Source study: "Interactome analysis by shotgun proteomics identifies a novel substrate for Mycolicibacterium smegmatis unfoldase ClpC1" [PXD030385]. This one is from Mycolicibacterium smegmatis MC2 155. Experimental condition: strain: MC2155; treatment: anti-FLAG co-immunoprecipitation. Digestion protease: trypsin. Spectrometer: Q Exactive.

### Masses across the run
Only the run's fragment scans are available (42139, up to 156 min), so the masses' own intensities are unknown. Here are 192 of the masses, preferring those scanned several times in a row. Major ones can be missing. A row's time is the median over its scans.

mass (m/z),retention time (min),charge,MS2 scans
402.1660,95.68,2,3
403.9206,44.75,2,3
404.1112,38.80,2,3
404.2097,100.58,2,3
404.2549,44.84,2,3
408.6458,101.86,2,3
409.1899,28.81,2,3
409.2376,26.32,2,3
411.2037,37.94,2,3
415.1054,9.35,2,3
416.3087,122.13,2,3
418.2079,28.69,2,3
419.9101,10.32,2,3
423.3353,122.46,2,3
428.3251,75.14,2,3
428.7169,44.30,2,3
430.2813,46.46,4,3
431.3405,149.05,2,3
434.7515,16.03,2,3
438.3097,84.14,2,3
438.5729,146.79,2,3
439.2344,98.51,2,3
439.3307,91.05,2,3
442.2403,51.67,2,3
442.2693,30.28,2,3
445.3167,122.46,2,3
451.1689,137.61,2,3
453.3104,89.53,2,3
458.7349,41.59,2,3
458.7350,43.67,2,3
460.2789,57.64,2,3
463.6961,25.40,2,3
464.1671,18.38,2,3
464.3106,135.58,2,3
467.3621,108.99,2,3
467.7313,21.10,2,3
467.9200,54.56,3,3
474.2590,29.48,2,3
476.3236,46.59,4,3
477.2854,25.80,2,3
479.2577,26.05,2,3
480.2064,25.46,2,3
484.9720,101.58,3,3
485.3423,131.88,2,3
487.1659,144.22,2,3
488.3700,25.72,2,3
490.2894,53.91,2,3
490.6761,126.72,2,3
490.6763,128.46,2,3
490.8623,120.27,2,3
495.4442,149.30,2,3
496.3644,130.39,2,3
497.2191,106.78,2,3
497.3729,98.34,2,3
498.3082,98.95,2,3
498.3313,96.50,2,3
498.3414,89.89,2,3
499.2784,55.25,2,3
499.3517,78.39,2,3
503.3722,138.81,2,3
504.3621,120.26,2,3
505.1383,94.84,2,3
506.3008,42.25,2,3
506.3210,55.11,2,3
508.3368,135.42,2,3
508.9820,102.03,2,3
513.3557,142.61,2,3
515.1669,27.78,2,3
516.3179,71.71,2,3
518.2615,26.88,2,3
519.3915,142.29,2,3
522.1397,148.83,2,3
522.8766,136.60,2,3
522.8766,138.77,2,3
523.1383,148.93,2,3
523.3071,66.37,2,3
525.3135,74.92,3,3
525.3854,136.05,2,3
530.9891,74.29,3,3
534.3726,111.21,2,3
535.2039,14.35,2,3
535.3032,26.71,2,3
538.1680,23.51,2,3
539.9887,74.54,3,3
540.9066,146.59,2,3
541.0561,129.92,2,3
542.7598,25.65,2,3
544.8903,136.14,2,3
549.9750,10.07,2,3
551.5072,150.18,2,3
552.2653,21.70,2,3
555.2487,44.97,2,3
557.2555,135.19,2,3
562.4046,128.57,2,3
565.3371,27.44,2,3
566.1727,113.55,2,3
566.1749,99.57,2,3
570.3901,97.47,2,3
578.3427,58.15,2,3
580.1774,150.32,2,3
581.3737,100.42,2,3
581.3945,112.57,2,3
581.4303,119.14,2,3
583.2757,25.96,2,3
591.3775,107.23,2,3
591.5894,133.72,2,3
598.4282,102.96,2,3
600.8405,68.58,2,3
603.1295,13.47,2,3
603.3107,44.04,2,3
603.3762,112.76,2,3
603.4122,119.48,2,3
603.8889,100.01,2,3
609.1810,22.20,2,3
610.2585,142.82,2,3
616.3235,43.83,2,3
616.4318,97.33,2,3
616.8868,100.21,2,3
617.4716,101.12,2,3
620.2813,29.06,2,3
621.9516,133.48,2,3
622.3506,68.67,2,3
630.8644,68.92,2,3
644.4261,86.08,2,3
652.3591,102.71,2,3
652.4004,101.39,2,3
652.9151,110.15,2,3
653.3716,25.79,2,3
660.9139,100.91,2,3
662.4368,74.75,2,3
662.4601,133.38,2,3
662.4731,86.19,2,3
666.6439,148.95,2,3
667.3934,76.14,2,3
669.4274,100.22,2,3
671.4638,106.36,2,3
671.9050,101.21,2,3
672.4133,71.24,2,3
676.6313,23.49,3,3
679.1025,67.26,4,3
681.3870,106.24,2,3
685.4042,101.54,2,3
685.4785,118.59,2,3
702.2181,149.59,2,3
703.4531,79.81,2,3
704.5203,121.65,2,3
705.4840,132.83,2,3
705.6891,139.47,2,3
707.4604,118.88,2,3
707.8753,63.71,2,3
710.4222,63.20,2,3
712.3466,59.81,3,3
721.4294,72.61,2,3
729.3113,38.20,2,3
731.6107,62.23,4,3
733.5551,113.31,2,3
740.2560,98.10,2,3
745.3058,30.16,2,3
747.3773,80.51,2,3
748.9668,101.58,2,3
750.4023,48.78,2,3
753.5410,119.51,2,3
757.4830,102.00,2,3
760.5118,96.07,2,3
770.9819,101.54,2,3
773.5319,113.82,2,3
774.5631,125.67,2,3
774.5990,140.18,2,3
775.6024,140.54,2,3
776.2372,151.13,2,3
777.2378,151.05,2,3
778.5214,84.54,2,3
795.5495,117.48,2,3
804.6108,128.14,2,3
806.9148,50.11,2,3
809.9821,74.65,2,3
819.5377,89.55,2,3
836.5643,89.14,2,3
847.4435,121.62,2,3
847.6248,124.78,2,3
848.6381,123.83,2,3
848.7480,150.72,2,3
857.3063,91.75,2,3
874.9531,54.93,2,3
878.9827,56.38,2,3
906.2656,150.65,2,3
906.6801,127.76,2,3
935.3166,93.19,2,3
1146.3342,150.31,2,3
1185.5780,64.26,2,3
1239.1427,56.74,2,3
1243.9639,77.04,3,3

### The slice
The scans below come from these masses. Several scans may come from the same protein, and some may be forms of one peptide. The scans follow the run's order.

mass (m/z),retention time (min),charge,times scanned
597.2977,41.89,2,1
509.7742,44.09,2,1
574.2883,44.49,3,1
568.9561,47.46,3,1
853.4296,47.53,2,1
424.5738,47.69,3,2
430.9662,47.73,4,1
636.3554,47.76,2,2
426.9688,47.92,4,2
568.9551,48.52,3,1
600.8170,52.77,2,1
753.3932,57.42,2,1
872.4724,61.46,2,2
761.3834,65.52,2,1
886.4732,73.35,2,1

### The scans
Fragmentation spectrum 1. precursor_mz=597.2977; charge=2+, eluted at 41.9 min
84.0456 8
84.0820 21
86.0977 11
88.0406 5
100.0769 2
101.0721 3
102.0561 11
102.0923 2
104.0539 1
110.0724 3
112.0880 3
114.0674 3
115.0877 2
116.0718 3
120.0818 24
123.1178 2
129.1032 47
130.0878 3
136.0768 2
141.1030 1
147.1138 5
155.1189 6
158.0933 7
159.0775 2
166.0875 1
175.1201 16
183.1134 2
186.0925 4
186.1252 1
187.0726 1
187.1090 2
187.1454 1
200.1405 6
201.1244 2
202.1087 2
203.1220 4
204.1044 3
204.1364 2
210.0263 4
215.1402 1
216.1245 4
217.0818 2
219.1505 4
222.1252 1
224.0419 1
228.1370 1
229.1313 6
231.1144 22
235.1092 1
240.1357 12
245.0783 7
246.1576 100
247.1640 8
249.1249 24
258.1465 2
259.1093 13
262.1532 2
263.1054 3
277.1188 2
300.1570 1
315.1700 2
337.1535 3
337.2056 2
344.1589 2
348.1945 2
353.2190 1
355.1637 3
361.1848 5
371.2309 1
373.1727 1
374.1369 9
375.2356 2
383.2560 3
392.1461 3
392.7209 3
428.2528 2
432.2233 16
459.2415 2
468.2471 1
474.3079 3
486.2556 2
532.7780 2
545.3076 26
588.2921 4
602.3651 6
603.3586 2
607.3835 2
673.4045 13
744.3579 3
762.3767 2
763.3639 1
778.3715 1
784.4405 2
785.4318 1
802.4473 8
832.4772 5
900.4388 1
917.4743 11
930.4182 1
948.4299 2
Peaks accounted for: 175.12 is y1; 246.16 is y2; 361.18 is y3; 432.22 is y4; 545.31 is y5; 673.40 is y6; 337.21 is y6^2; 802.45 is y7; 917.47 is y8; 459.24 is y8^2; 532.78 is y9^2; 277.12 is b2; 392.15 is b3; 762.38 is b6; 948.43 is b8; 158.09 is y1-NH3; 229.13 is y2-NH3; 344.16 is y3-NH3; 784.44 is y7-H2O; 392.72 is y7-H2O^2; 259.11 is b2-H2O; 374.14 is b3-H2O; 744.36 is b6-H2O; 373.17 is b6-NH3^2; 930.42 is b8-H2O; 102.06 is a1; 249.12 is a2; 588.29 is p-H2O^2; 159.08 is internal AD-CO; 187.07 is internal AD; 217.08 is internal DE-CO; 235.11 is internal FD-CO; 240.14 is internal EK-H2O; 245.08 is internal DE; 258.15 is internal EK; 263.11 is internal FD; 300.16 is internal IAD; 353.22 is internal EKI-H2O; 371.23 is internal EKI; 428.25 is internal KIAD; 486.26 is internal DEKI; 84.05 is E-H2O immonium; 84.08 is K-NH3 immonium; 86.10 is L/I immonium; 88.04 is D immonium; 112.09 is R-NH3 immonium; 120.08 is F immonium
Match: EFDEKIADAR (confident)

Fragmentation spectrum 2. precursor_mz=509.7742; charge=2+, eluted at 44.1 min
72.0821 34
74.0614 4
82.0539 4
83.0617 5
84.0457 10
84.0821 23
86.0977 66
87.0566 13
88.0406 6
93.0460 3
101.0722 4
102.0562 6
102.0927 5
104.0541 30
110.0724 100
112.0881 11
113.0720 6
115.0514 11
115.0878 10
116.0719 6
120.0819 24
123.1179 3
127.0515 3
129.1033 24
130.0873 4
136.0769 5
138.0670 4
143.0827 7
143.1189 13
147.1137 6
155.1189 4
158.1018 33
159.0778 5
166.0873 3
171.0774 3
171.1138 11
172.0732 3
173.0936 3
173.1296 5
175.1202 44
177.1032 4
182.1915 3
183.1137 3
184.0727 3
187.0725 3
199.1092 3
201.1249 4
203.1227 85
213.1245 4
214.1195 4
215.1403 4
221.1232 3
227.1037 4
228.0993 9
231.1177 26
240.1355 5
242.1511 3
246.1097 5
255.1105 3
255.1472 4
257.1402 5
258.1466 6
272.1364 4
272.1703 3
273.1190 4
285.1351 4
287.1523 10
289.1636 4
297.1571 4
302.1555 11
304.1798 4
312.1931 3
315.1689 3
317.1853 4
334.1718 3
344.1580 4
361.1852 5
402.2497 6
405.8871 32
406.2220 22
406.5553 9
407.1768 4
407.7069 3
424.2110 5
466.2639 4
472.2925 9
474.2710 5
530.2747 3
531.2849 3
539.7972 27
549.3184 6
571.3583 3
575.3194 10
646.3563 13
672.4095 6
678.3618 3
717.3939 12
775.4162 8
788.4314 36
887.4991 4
Peaks accounted for: 175.12 is y1; 361.19 is y3; 474.27 is y4; 575.32 is y5; 646.36 is y6; 717.39 is y7; 788.43 is y8; 887.50 is y9; 231.12 is b2; 302.16 is b3; 272.14 is y2-H2O; 273.12 is y2-NH3; 344.16 is y3-NH3; 315.17 is y6-NH3^2; 203.12 is a2; 214.12 is internal AAA; 242.15 is internal VAA; 72.08 is V immonium; 74.06 is T immonium; 86.10 is L/I immonium; 88.04 is D immonium; 104.05 is M immonium; 112.09 is R-NH3 immonium
Match: MVAAATLADR (confident)

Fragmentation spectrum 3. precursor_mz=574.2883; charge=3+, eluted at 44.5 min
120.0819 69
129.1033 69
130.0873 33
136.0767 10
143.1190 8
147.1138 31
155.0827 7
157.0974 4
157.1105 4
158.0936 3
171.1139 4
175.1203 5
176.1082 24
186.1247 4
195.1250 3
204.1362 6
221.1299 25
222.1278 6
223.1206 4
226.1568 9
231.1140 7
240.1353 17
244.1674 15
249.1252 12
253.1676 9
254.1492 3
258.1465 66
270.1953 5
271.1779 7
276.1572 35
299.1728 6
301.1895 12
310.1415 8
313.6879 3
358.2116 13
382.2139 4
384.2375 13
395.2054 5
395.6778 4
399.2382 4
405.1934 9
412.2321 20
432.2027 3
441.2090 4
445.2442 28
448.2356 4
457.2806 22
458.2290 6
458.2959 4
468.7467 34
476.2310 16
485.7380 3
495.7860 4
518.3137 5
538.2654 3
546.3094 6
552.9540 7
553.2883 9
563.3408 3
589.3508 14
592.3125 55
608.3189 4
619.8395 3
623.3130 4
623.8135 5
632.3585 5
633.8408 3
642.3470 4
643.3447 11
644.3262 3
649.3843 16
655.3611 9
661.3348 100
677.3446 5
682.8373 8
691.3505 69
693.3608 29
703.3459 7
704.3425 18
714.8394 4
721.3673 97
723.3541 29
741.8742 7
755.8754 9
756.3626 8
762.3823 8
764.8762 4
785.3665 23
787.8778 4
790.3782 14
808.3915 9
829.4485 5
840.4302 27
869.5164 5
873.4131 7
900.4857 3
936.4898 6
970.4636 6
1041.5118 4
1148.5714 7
Peaks accounted for: 147.11 is y1; 276.16 is y2; 936.49 is y7; 468.75 is y7^2; 1148.57 is y9; 623.31 is y10^2; 405.19 is b3; 476.23 is b4; 785.37 is b7; 723.35 is b12^2; 787.88 is b13^2; 129.10 is y1-H2O; 130.09 is y1-NH3; 258.15 is y2-H2O; 412.23 is b4-CH4SO; 721.37 is b7-CH4SO; 714.84 is b12-NH3^2; 448.24 is a4; 552.95 is p-CH4SO^3; 310.14 is internal PPD; 399.24 is internal LRE; 546.31 is internal LREF; 120.08 is F immonium; 553.29 is p-CH4SO^3 M+1; 623.81 is y10^2 M+1
Match: RM[+15.9949]TAPPDLREFDEK (fairly confident)

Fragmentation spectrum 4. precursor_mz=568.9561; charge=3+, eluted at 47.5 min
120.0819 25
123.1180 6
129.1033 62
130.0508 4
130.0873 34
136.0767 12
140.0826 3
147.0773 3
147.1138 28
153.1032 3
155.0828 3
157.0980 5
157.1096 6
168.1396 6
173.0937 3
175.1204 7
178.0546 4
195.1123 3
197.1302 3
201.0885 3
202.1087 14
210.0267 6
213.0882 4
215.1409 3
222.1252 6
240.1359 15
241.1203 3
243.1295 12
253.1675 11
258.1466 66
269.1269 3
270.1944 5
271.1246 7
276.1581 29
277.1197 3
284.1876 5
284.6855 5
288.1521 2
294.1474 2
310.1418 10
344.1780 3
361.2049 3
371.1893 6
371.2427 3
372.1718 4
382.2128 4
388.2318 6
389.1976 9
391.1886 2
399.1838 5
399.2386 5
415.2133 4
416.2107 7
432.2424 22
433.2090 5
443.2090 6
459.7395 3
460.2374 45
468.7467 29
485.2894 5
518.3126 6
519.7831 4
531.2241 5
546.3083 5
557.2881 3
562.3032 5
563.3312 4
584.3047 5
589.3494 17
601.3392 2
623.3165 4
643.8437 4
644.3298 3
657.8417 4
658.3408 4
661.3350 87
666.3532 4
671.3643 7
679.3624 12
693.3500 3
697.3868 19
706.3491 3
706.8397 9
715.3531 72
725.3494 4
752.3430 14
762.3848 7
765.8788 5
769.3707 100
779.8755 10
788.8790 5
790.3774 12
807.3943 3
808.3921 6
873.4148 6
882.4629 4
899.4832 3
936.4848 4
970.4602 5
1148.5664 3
Compared with scan 3, this peptide measures about 16.00 Da lighter. Shared peaks include that scan's y1, y2, y7, y7^2, y9 and y10^2. Moved by the same mass, divided by the ion's charge: that scan's b3 to 389.20, b4 to 460.24, b7 to 769.37, b12^2 to 715.35, b13^2 to 779.88.
Peaks accounted for: 147.11 is y1; 276.16 is y2; 391.19 is y3; 936.48 is y7; 468.75 is y7^2; 1148.57 is y9; 623.32 is y10^2; 288.15 is b2; 389.20 is b3; 460.24 is b4; 557.29 is b5; 769.37 is b7; 882.46 is b8; 519.78 is b9^2; 584.30 is b10^2; 657.84 is b11^2; 715.35 is b12^2; 779.88 is b13^2; 129.10 is y1-H2O; 130.09 is y1-NH3; 258.15 is y2-H2O; 459.74 is y7-H2O^2; 765.88 is y13-H2O^2; 271.12 is b2-NH3; 371.19 is b3-H2O; 372.17 is b3-NH3; 443.21 is b4-NH3; 752.34 is b7-NH3; 706.35 is b12-H2O^2; 706.84 is b12-NH3^2; 361.20 is a3; 432.24 is a4; 155.08 is internal TA-H2O; 173.09 is internal TA; 195.11 is internal PP; 213.09 is internal PD; 270.19 is internal LR; 277.12 is internal EF; 310.14 is internal PPD; 399.24 is internal LRE; 546.31 is internal LREF; 120.08 is F immonium; 658.34 is b11^2 M+1
Match: RMTAPPDLREFDEK (confident)

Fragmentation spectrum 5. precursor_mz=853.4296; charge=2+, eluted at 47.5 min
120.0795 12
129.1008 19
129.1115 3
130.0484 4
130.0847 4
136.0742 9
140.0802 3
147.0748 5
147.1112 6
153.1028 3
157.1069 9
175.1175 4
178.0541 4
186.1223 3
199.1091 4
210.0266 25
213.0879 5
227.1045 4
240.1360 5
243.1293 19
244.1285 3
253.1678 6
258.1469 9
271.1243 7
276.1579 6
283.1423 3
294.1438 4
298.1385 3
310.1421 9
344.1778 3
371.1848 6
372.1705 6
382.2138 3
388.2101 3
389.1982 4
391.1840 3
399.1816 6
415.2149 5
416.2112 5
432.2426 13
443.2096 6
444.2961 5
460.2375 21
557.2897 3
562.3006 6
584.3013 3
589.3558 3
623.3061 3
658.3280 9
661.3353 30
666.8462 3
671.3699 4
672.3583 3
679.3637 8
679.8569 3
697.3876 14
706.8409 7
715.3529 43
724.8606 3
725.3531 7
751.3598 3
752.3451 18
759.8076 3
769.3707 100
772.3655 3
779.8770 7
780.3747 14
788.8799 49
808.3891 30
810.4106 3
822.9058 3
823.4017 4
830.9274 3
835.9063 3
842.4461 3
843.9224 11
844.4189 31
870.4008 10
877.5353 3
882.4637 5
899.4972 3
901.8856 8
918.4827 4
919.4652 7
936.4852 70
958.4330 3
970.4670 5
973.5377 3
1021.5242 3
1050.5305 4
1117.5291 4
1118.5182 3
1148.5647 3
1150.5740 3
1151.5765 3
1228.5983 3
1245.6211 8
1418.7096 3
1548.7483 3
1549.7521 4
Peaks accounted for: 147.11 is y1; 276.16 is y2; 391.18 is y3; 823.40 is y6; 936.49 is y7; 1148.56 is y9; 1245.62 is y10; 623.31 is y10^2; 1548.75 is y13; 389.20 is b3; 460.24 is b4; 557.29 is b5; 769.37 is b7; 882.46 is b8; 584.30 is b10^2; 715.35 is b12^2; 779.88 is b13^2; 130.08 is y1-NH3; 258.15 is y2-H2O; 918.48 is y7-H2O; 919.47 is y7-NH3; 1228.60 is y10-NH3; 271.12 is b2-NH3; 371.18 is b3-H2O; 372.17 is b3-NH3; 443.21 is b4-NH3; 751.36 is b7-H2O; 752.35 is b7-NH3; 1021.52 is b9-NH3; 1150.57 is b10-NH3; 706.84 is b12-NH3^2; 129.11 is a1; 432.24 is a4; 843.92 is p-H2O^2; 844.42 is p-NH3^2; 213.09 is internal PD; 310.14 is internal PPD; 120.08 is F immonium; 780.37 is b13^2 M+1; 1151.58 is b10-NH3 M+1; 1549.75 is y13 M+1
Match: RMTAPPDLREFDEK selected as M+1 (confident)

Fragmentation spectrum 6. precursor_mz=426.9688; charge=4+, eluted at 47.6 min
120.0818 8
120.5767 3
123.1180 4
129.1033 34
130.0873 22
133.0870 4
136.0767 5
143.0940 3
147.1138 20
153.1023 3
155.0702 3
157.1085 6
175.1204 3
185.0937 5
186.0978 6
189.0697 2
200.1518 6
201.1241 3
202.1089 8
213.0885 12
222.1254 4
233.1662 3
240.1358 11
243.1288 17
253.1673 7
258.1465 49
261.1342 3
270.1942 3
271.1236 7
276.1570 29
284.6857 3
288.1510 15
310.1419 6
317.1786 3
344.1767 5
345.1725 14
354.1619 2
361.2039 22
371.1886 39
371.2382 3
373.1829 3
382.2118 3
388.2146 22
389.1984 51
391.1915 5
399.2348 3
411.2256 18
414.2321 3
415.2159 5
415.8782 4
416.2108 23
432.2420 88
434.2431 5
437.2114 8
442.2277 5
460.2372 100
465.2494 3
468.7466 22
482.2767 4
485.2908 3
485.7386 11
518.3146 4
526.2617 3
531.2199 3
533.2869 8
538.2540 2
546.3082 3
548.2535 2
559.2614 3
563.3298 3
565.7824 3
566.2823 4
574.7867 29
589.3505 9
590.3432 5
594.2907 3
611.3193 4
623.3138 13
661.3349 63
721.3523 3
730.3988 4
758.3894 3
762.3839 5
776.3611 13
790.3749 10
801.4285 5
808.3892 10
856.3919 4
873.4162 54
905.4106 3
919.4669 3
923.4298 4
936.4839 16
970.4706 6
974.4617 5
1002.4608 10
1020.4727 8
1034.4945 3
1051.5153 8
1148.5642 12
The same neutral mass as scan 4, in a different charge state and at about the same time. Shared peaks include that scan's b3, b4, y1, y2, y7, y7^2, y9 and y10^2.
Peaks accounted for: 147.11 is y1; 276.16 is y2; 538.25 is y4; 936.48 is y7; 468.75 is y7^2; 1051.52 is y8; 526.26 is y8^2; 1148.56 is y9; 574.79 is y9^2; 623.31 is y10^2; 415.88 is y10^3; 288.15 is b2; 389.20 is b3; 460.24 is b4; 129.10 is y1-H2O; 130.09 is y1-NH3; 258.15 is y2-H2O; 919.47 is y7-NH3; 1034.49 is y8-NH3; 565.78 is y9-H2O^2; 271.12 is b2-NH3; 371.19 is b3-H2O; 186.10 is b3-H2O^2; 442.23 is b4-H2O; 361.20 is a3; 432.24 is a4; 185.09 is internal PD-CO; 213.09 is internal PD; 270.19 is internal LR; 310.14 is internal PPD; 399.23 is internal LRE; 482.28 is internal PDLR; 546.31 is internal LREF; 548.25 is internal REFD; 611.32 is internal PDLRE; 758.39 is internal PDLREF; 120.08 is F immonium
Match: RMTAPPDLREFDEK (confident)

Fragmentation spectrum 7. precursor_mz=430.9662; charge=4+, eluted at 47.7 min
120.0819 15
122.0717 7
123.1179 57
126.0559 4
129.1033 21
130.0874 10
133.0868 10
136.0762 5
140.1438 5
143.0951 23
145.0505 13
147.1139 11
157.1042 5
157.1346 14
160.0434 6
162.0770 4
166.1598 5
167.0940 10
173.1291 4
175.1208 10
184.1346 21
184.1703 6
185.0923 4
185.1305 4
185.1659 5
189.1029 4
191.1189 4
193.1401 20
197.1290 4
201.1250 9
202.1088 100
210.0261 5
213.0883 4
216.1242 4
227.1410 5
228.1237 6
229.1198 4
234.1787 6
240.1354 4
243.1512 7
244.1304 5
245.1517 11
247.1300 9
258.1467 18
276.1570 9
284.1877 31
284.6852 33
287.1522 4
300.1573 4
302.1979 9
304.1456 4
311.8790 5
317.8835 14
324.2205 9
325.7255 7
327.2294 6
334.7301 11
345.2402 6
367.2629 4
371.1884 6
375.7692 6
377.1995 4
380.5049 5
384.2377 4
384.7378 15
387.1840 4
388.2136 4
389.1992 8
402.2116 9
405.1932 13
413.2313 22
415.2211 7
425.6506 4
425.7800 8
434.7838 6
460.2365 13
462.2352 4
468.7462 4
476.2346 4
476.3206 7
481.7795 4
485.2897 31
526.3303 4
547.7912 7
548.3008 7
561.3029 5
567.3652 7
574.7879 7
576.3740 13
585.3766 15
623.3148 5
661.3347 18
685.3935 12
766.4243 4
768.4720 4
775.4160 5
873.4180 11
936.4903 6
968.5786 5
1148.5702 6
Same neutral mass as scan 3, in a different charge state, but 3 min later. Shared peaks include scan 3's b3, b4, y1, y2, y7, y7^2, y9 and y10^2.
Peaks accounted for: 147.11 is y1; 276.16 is y2; 936.49 is y7; 468.75 is y7^2; 1148.57 is y9; 574.79 is y9^2; 623.31 is y10^2; 304.15 is b2; 405.19 is b3; 476.23 is b4; 129.10 is y1-H2O; 130.09 is y1-NH3; 258.15 is y2-H2O; 460.24 is y7-NH3^2; 387.18 is b3-H2O; 377.20 is a3; 120.08 is F immonium
Match: RM[+15.9949]TAPPDLREFDEK (fairly confident)

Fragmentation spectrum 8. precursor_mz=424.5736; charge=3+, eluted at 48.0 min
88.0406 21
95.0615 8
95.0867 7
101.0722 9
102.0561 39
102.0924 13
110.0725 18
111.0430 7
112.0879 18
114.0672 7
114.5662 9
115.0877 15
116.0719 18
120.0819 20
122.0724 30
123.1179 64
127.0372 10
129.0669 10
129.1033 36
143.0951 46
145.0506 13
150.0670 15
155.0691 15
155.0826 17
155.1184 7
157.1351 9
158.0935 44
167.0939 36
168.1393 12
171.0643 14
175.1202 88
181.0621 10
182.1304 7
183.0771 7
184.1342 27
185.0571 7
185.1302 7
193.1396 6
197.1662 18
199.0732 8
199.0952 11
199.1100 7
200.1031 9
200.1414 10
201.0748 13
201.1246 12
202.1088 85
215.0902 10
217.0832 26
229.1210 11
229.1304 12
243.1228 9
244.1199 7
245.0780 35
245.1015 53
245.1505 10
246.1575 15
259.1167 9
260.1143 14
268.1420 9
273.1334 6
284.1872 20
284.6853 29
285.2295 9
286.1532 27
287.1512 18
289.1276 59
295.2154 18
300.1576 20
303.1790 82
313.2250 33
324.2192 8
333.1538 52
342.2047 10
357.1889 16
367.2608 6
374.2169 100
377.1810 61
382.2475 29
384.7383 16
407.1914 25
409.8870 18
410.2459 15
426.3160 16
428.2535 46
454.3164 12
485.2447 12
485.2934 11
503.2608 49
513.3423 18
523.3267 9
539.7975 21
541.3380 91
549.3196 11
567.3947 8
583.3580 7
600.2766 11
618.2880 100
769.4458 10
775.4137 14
Peaks accounted for: 175.12 is y1; 246.16 is y2; 303.18 is y3; 374.22 is y4; 503.26 is y5; 618.29 is y6; 200.14 is b2; 313.23 is b3; 428.25 is b4; 541.34 is b5; 769.45 is b7; 158.09 is y1-NH3; 229.13 is y2-NH3; 286.15 is y3-NH3; 357.19 is y4-NH3; 485.24 is y5-H2O; 600.28 is y6-H2O; 182.13 is b2-H2O; 295.22 is b3-H2O; 410.25 is b4-H2O; 523.33 is b5-H2O; 285.23 is a3; 513.34 is a5; 200.10 is internal AGA; 300.16 is internal AID; 342.20 is internal IDL; 88.04 is D immonium; 102.06 is E immonium; 112.09 is R-NH3 immonium
Match: KAIDLIDEAGAR (confident)

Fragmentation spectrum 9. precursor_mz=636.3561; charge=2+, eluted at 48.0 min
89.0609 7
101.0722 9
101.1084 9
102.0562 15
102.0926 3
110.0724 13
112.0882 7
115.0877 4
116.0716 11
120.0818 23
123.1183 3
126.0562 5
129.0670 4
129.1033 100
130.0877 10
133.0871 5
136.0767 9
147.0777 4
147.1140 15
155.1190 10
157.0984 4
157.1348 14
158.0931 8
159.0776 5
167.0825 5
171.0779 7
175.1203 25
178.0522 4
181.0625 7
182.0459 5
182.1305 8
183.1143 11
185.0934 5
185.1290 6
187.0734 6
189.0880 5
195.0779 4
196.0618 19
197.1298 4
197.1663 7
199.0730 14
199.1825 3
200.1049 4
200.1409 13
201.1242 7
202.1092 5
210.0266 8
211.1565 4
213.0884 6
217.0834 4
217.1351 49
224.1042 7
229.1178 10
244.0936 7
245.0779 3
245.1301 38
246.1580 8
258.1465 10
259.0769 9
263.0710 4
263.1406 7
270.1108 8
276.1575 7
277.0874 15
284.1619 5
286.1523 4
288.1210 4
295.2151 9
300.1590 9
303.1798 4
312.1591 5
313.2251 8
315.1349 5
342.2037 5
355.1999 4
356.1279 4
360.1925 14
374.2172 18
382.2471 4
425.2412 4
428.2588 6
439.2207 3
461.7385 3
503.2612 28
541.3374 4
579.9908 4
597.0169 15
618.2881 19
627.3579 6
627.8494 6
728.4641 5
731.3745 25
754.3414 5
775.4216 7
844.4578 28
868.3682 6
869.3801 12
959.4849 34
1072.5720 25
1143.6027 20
Same neutral mass as scan 8, at another charge and at about the same time. Recurring here: that scan's b3, b5, y1, y2, y3, y4, y5 and y6.
Peaks accounted for: 175.12 is y1; 246.16 is y2; 303.18 is y3; 374.22 is y4; 503.26 is y5; 618.29 is y6; 731.37 is y7; 844.46 is y8; 959.48 is y9; 1072.57 is y10; 1143.60 is y11; 200.14 is b2; 313.23 is b3; 541.34 is b5; 158.09 is y1-NH3; 286.15 is y3-NH3; 182.13 is b2-H2O; 183.11 is b2-NH3; 295.22 is b3-H2O; 101.11 is a1; 200.10 is internal AGA; 300.16 is internal AID; 342.20 is internal IDL; 102.06 is E immonium; 112.09 is R-NH3 immonium
Match: KAIDLIDEAGAR (confident)

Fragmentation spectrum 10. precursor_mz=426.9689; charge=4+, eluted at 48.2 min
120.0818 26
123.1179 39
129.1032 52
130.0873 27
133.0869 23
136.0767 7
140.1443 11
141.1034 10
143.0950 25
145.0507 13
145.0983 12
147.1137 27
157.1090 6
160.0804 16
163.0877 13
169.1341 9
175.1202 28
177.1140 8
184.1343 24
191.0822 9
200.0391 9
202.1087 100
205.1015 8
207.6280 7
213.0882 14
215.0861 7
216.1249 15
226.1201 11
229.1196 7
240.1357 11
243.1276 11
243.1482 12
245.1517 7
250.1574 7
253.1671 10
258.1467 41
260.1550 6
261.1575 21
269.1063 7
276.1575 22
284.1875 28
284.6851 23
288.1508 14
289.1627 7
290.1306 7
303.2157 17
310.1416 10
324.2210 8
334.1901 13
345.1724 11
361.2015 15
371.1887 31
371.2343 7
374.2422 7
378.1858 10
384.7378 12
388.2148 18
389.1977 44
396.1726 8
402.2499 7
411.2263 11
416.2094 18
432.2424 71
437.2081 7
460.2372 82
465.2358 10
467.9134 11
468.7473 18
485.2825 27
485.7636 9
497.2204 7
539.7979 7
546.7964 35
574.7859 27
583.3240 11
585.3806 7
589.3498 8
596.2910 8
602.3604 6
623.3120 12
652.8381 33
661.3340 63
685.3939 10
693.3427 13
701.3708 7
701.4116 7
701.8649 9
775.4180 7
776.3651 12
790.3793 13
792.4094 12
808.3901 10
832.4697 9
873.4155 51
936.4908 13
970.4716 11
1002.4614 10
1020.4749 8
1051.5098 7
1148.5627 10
Same neutral mass as scan 4, at another charge. The peaks in common include scan 4's b3, b4, y1, y2, y7, y7^2, y9 and y10^2.
Peaks accounted for: 147.11 is y1; 276.16 is y2; 936.49 is y7; 468.75 is y7^2; 1051.51 is y8; 1148.56 is y9; 574.79 is y9^2; 623.31 is y10^2; 288.15 is b2; 389.20 is b3; 460.24 is b4; 129.10 is y1-H2O; 130.09 is y1-NH3; 258.15 is y2-H2O; 371.19 is b3-H2O; 260.16 is a2; 361.20 is a3; 432.24 is a4; 310.14 is internal PPD; 120.08 is F immonium
Match: RMTAPPDLREFDEK (confident)

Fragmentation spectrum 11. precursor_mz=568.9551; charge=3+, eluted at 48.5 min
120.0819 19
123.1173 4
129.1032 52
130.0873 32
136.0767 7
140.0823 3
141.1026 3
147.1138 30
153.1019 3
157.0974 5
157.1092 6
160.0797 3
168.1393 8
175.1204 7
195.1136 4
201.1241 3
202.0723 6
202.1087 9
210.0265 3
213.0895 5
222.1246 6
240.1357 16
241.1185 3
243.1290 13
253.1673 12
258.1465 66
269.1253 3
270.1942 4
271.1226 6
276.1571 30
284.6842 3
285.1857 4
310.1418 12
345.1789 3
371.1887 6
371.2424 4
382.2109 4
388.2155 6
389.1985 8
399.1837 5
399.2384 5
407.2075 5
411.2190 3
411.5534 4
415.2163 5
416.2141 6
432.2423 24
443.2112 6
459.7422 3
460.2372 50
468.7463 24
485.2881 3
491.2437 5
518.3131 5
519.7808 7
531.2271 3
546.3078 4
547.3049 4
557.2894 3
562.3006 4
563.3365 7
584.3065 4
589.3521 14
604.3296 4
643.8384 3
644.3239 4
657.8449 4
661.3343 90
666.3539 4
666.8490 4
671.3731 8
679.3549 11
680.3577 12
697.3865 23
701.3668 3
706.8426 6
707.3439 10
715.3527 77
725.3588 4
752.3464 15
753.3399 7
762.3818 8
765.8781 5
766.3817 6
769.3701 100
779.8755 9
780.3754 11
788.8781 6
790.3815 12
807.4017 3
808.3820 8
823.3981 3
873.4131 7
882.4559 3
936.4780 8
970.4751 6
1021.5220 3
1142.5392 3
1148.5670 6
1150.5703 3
The same neutral mass as scan 6, at another charge. Recurring here: scan 6's b3, b4, y1, y2, y7, y7^2 and y9.
Peaks accounted for: 147.11 is y1; 276.16 is y2; 823.40 is y6; 936.48 is y7; 468.75 is y7^2; 1148.57 is y9; 389.20 is b3; 460.24 is b4; 557.29 is b5; 769.37 is b7; 882.46 is b8; 519.78 is b9^2; 584.31 is b10^2; 657.84 is b11^2; 715.35 is b12^2; 779.88 is b13^2; 129.10 is y1-H2O; 130.09 is y1-NH3; 258.15 is y2-H2O; 459.74 is y7-H2O^2; 765.88 is y13-H2O^2; 271.12 is b2-NH3; 371.19 is b3-H2O; 443.21 is b4-NH3; 752.35 is b7-NH3; 1021.52 is b9-NH3; 1150.57 is b10-NH3; 706.84 is b12-NH3^2; 432.24 is a4; 195.11 is internal PP; 213.09 is internal PD; 270.19 is internal LR; 310.14 is internal PPD; 399.24 is internal LRE; 546.31 is internal LREF; 120.08 is F immonium; 707.34 is b12-NH3^2 M+1; 766.38 is y13-H2O^2 M+1; 780.38 is b13^2 M+1
Match: RMTAPPDLREFDEK (confident)

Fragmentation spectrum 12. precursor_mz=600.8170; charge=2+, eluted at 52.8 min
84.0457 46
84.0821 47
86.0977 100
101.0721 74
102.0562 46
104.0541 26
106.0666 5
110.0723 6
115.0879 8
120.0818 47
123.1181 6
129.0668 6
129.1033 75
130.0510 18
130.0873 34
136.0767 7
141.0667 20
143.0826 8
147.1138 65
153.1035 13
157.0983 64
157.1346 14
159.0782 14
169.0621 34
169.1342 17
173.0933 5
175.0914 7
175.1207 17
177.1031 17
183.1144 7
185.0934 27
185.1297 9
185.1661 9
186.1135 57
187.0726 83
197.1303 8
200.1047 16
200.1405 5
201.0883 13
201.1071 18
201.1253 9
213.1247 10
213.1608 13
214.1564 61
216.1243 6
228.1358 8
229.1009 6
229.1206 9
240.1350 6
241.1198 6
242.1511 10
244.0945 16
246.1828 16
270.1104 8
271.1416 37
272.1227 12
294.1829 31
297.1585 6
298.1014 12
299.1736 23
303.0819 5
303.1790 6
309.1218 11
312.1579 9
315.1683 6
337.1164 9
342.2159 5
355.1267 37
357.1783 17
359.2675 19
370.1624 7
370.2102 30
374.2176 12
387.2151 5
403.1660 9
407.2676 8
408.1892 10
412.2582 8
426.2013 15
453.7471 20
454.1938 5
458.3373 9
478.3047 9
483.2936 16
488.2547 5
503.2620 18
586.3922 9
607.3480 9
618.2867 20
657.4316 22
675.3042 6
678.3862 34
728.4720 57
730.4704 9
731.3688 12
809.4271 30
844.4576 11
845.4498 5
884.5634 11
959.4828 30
Relative to scan 9, the neutral mass is about 71.08 Da lighter. The peaks in common include that scan's y1, y3, y4, y5, y6, y7, y8 and y9. Moved by the same mass: scan 9's b2 to 129.07 (b1 here), b3 to 242.15 (b2 here).
Peaks accounted for: 175.12 is y1; 303.18 is y3; 374.22 is y4; 503.26 is y5; 618.29 is y6; 731.37 is y7; 844.46 is y8; 959.48 is y9; 129.07 is b1; 242.15 is b2; 357.18 is b3; 101.07 is a1; 214.16 is a2; 84.05 is E-H2O immonium; 86.10 is L/I immonium; 102.06 is E immonium
Match: [+57.0215]-AIDLIDEAGAR (leaning)

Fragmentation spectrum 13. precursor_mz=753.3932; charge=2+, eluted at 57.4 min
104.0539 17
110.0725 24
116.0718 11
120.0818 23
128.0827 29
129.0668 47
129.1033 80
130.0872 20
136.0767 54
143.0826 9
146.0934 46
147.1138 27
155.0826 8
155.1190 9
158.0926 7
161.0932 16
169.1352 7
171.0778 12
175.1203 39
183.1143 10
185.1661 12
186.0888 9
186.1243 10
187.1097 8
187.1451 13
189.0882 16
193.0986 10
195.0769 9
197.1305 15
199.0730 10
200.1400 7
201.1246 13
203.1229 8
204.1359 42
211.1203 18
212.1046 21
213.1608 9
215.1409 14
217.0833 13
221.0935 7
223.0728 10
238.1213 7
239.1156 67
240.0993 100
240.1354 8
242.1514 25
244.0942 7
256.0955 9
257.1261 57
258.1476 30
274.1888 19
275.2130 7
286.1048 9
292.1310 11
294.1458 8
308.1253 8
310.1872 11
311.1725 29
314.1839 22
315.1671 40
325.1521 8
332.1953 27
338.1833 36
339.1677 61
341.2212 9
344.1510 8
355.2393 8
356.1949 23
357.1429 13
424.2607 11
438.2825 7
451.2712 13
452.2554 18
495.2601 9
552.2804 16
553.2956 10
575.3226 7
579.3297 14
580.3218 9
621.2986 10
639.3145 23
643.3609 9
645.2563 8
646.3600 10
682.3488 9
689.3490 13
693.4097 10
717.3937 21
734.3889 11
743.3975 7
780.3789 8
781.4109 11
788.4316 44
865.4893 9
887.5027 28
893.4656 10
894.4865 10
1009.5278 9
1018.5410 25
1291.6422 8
Against scan 2, the neutral mass is about 487.24 Da heavier. Recurring here: that scan's y1, y5, y6, y7, y8 and y9.
Peaks accounted for: 175.12 is y1; 575.32 is y5; 646.36 is y6; 717.39 is y7; 788.43 is y8; 887.50 is y9; 1018.54 is y10; 1291.64 is y13; 215.14 is b2; 158.09 is y1-NH3; 197.13 is b2-H2O; 187.15 is a2; 104.05 is M immonium
Match: ITDSAMVAAATLADR (fairly confident)

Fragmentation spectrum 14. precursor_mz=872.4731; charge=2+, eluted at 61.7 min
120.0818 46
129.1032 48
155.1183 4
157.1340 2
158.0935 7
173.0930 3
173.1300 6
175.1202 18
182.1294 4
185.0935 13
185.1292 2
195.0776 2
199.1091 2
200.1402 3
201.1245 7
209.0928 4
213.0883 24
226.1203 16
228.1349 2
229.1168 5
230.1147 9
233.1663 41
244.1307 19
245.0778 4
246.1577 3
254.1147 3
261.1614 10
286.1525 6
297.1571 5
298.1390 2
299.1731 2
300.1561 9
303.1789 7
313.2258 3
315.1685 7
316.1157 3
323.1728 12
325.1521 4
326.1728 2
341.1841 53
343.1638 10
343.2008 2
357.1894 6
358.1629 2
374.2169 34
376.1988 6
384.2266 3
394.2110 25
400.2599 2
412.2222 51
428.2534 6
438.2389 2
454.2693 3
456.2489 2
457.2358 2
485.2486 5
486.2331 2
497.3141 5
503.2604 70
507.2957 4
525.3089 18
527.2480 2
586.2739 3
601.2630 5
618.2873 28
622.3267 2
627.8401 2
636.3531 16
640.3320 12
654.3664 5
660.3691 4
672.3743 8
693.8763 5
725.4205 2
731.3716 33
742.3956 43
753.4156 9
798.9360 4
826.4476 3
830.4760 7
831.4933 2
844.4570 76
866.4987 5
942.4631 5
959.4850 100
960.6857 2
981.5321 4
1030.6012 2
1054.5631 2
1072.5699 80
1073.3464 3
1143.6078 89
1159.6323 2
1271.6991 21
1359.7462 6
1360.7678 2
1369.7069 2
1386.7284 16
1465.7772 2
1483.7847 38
Relative to scan 8, the neutral mass is about 472.23 Da heavier. Recurring here: that scan's y1, y2, y3, y4, y5 and y6. Shifted by that mass: scan 8's b2 to 672.37 (b6 here).
Peaks accounted for: 175.12 is y1; 246.16 is y2; 303.18 is y3; 374.22 is y4; 503.26 is y5; 618.29 is y6; 731.37 is y7; 844.46 is y8; 959.49 is y9; 1072.57 is y10; 1143.61 is y11; 1271.70 is y12; 636.35 is y12^2; 1386.73 is y13; 1483.78 is y14; 742.40 is y14^2; 798.94 is y15^2; 261.16 is b2; 672.37 is b6; 158.09 is y1-NH3; 286.15 is y3-NH3; 357.19 is y4-NH3; 485.25 is y5-H2O; 486.23 is y5-NH3; 601.26 is y6-NH3; 826.45 is y8-H2O; 942.46 is y9-NH3; 1054.56 is y10-H2O; 627.84 is y12-NH3^2; 1369.71 is y13-NH3; 1465.78 is y14-H2O; 654.37 is b6-H2O; 233.17 is a2; 157.13 is internal AI-CO; 185.09 is internal PD-CO; 185.13 is internal AI; 200.14 is internal KA; 213.09 is internal PD; 244.13 is internal DK; 245.08 is internal DE; 300.16 is internal AID; 313.23 is internal KAI; 315.17 is internal DKA; 316.12 is internal DEA; 326.17 is internal LPD; 341.18 is internal PDK; 358.16 is internal IDE; 412.22 is internal PDKA; 428.25 is internal DKAI; 454.27 is internal LPDK; 525.31 is internal PDKAI; 640.33 is internal PDKAID; 120.08 is F immonium
Match: FLPDKAIDLIDEAGAR (confident)

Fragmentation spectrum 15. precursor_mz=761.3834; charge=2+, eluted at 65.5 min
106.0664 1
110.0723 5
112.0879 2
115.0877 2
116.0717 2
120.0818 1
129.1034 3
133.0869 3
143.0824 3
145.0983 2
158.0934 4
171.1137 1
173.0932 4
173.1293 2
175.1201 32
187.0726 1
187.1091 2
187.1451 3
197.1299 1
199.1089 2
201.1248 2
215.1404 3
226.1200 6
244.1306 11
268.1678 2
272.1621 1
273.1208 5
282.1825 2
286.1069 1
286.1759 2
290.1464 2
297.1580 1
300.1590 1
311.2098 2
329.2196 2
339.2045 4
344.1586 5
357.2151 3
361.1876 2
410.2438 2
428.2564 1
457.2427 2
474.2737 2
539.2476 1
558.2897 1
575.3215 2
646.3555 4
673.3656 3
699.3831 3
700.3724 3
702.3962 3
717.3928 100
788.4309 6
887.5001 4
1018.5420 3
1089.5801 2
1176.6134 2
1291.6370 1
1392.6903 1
Against scan 13, this peptide measures about 15.98 Da heavier. Shared peaks include that scan's b2, y1, y5, y6, y7, y8 and y9.
Peaks accounted for: 175.12 is y1; 290.15 is y2; 361.19 is y3; 474.27 is y4; 575.32 is y5; 646.36 is y6; 717.39 is y7; 788.43 is y8; 887.50 is y9; 215.14 is b2; 158.09 is y1-NH3; 273.12 is y2-NH3; 344.16 is y3-NH3; 457.24 is y4-NH3; 558.29 is y5-NH3; 699.38 is y7-H2O; 700.37 is y7-NH3; 197.13 is b2-H2O; 187.15 is a2; 115.09 is internal AA-CO; 143.08 is internal AA; 145.10 is internal AT-CO; 171.11 is internal VA; 173.09 is internal AT; 187.07 is internal AD; 226.12 is internal AAT-H2O; 244.13 is internal AAT; 268.17 is internal ATL-H2O; 286.18 is internal ATL; 300.16 is internal LAD; 357.22 is internal AATL; 112.09 is R-NH3 immonium
Match: ITDSAM[+15.9949]VAAATLADR (fairly confident)

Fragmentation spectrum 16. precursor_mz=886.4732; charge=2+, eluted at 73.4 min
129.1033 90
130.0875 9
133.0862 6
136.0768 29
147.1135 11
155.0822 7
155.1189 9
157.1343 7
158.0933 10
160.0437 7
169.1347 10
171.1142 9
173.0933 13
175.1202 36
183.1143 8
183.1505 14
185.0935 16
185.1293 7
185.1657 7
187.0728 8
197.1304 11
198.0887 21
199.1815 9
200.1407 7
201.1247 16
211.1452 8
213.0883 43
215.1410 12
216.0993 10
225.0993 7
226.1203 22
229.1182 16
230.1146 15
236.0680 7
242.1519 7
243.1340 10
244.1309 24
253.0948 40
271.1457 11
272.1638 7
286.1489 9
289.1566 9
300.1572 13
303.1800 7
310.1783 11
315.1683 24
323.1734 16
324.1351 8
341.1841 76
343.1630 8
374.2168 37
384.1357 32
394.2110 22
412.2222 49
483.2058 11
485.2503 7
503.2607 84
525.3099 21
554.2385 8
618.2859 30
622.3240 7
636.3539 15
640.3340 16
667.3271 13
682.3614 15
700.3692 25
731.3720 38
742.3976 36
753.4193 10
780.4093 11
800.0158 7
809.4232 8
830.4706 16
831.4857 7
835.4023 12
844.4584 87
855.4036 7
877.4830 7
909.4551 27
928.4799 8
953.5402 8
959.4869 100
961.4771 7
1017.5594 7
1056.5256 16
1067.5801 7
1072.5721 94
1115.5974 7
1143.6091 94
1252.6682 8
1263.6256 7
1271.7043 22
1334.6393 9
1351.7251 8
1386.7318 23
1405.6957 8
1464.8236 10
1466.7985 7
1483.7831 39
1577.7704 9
Compared with scan 14, this peptide measures about 28.00 Da heavier. The peaks in common include that scan's y9, y10, y11, y12, y12^2, y13, y14 and y14^2. Moved by the same mass: that scan's b2 to 289.16, b6 to 700.37.
Peaks accounted for: 175.12 is y1; 303.18 is y3; 374.22 is y4; 503.26 is y5; 618.29 is y6; 731.37 is y7; 844.46 is y8; 959.49 is y9; 1072.57 is y10; 1143.61 is y11; 1271.70 is y12; 636.35 is y12^2; 1386.73 is y13; 1483.78 is y14; 742.40 is y14^2; 289.16 is b2; 700.37 is b6; 928.48 is b8; 158.09 is y1-NH3; 485.25 is y5-H2O; 271.15 is b2-H2O; 682.36 is b6-H2O; 157.13 is internal AI-CO; 183.15 is internal LP-CO; 185.09 is internal PD-CO; 185.13 is internal AI; 200.14 is internal KA; 201.12 is internal ID-CO; 211.15 is internal LP; 213.09 is internal PD; 229.12 is internal ID; 244.13 is internal DK; 300.16 is internal AID; 315.17 is internal DKA; 341.18 is internal PDK; 412.22 is internal PDKA; 525.31 is internal PDKAI; 640.33 is internal PDKAID
Match: [+27.9949]-FLPDKAIDLIDEAGAR (fairly confident)

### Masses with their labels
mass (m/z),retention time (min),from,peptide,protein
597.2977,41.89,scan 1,EFDEKIADAR,clpC1
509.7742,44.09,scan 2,MVAAATLADR,clpC1
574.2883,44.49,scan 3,RM[+15.9949]TAPPDLREFDEK,clpC1
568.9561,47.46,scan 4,RMTAPPDLREFDEK,clpC1
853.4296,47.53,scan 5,RMTAPPDLREFDEK selected as M+1,clpC1
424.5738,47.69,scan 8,KAIDLIDEAGAR,clpC1
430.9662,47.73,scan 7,RM[+15.9949]TAPPDLREFDEK,clpC1
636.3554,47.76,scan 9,KAIDLIDEAGAR,clpC1
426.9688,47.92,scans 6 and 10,RMTAPPDLREFDEK,clpC1
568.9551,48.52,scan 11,RMTAPPDLREFDEK,clpC1
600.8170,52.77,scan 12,[+57.0215]-AIDLIDEAGAR (uncertain),"clpC1, if the peptide is right"
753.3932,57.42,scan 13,ITDSAMVAAATLADR,clpC1
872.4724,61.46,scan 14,FLPDKAIDLIDEAGAR,clpC1
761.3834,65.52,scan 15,ITDSAM[+15.9949]VAAATLADR,clpC1
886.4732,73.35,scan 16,[+27.9949]-FLPDKAIDLIDEAGAR,clpC1

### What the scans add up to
- Scans 1, 2, 3, 4, 5, 6, 7, 8, 9, 10, 11, 13, 14, 15 and 16: 6 peptides of ATP-dependent Clp protease ATP-binding subunit ClpC1 (clpC1, A0R574). These scans cover residues 374-388, 394-409 and 414-432 of its 848 residues. Scan 12 may belong here too.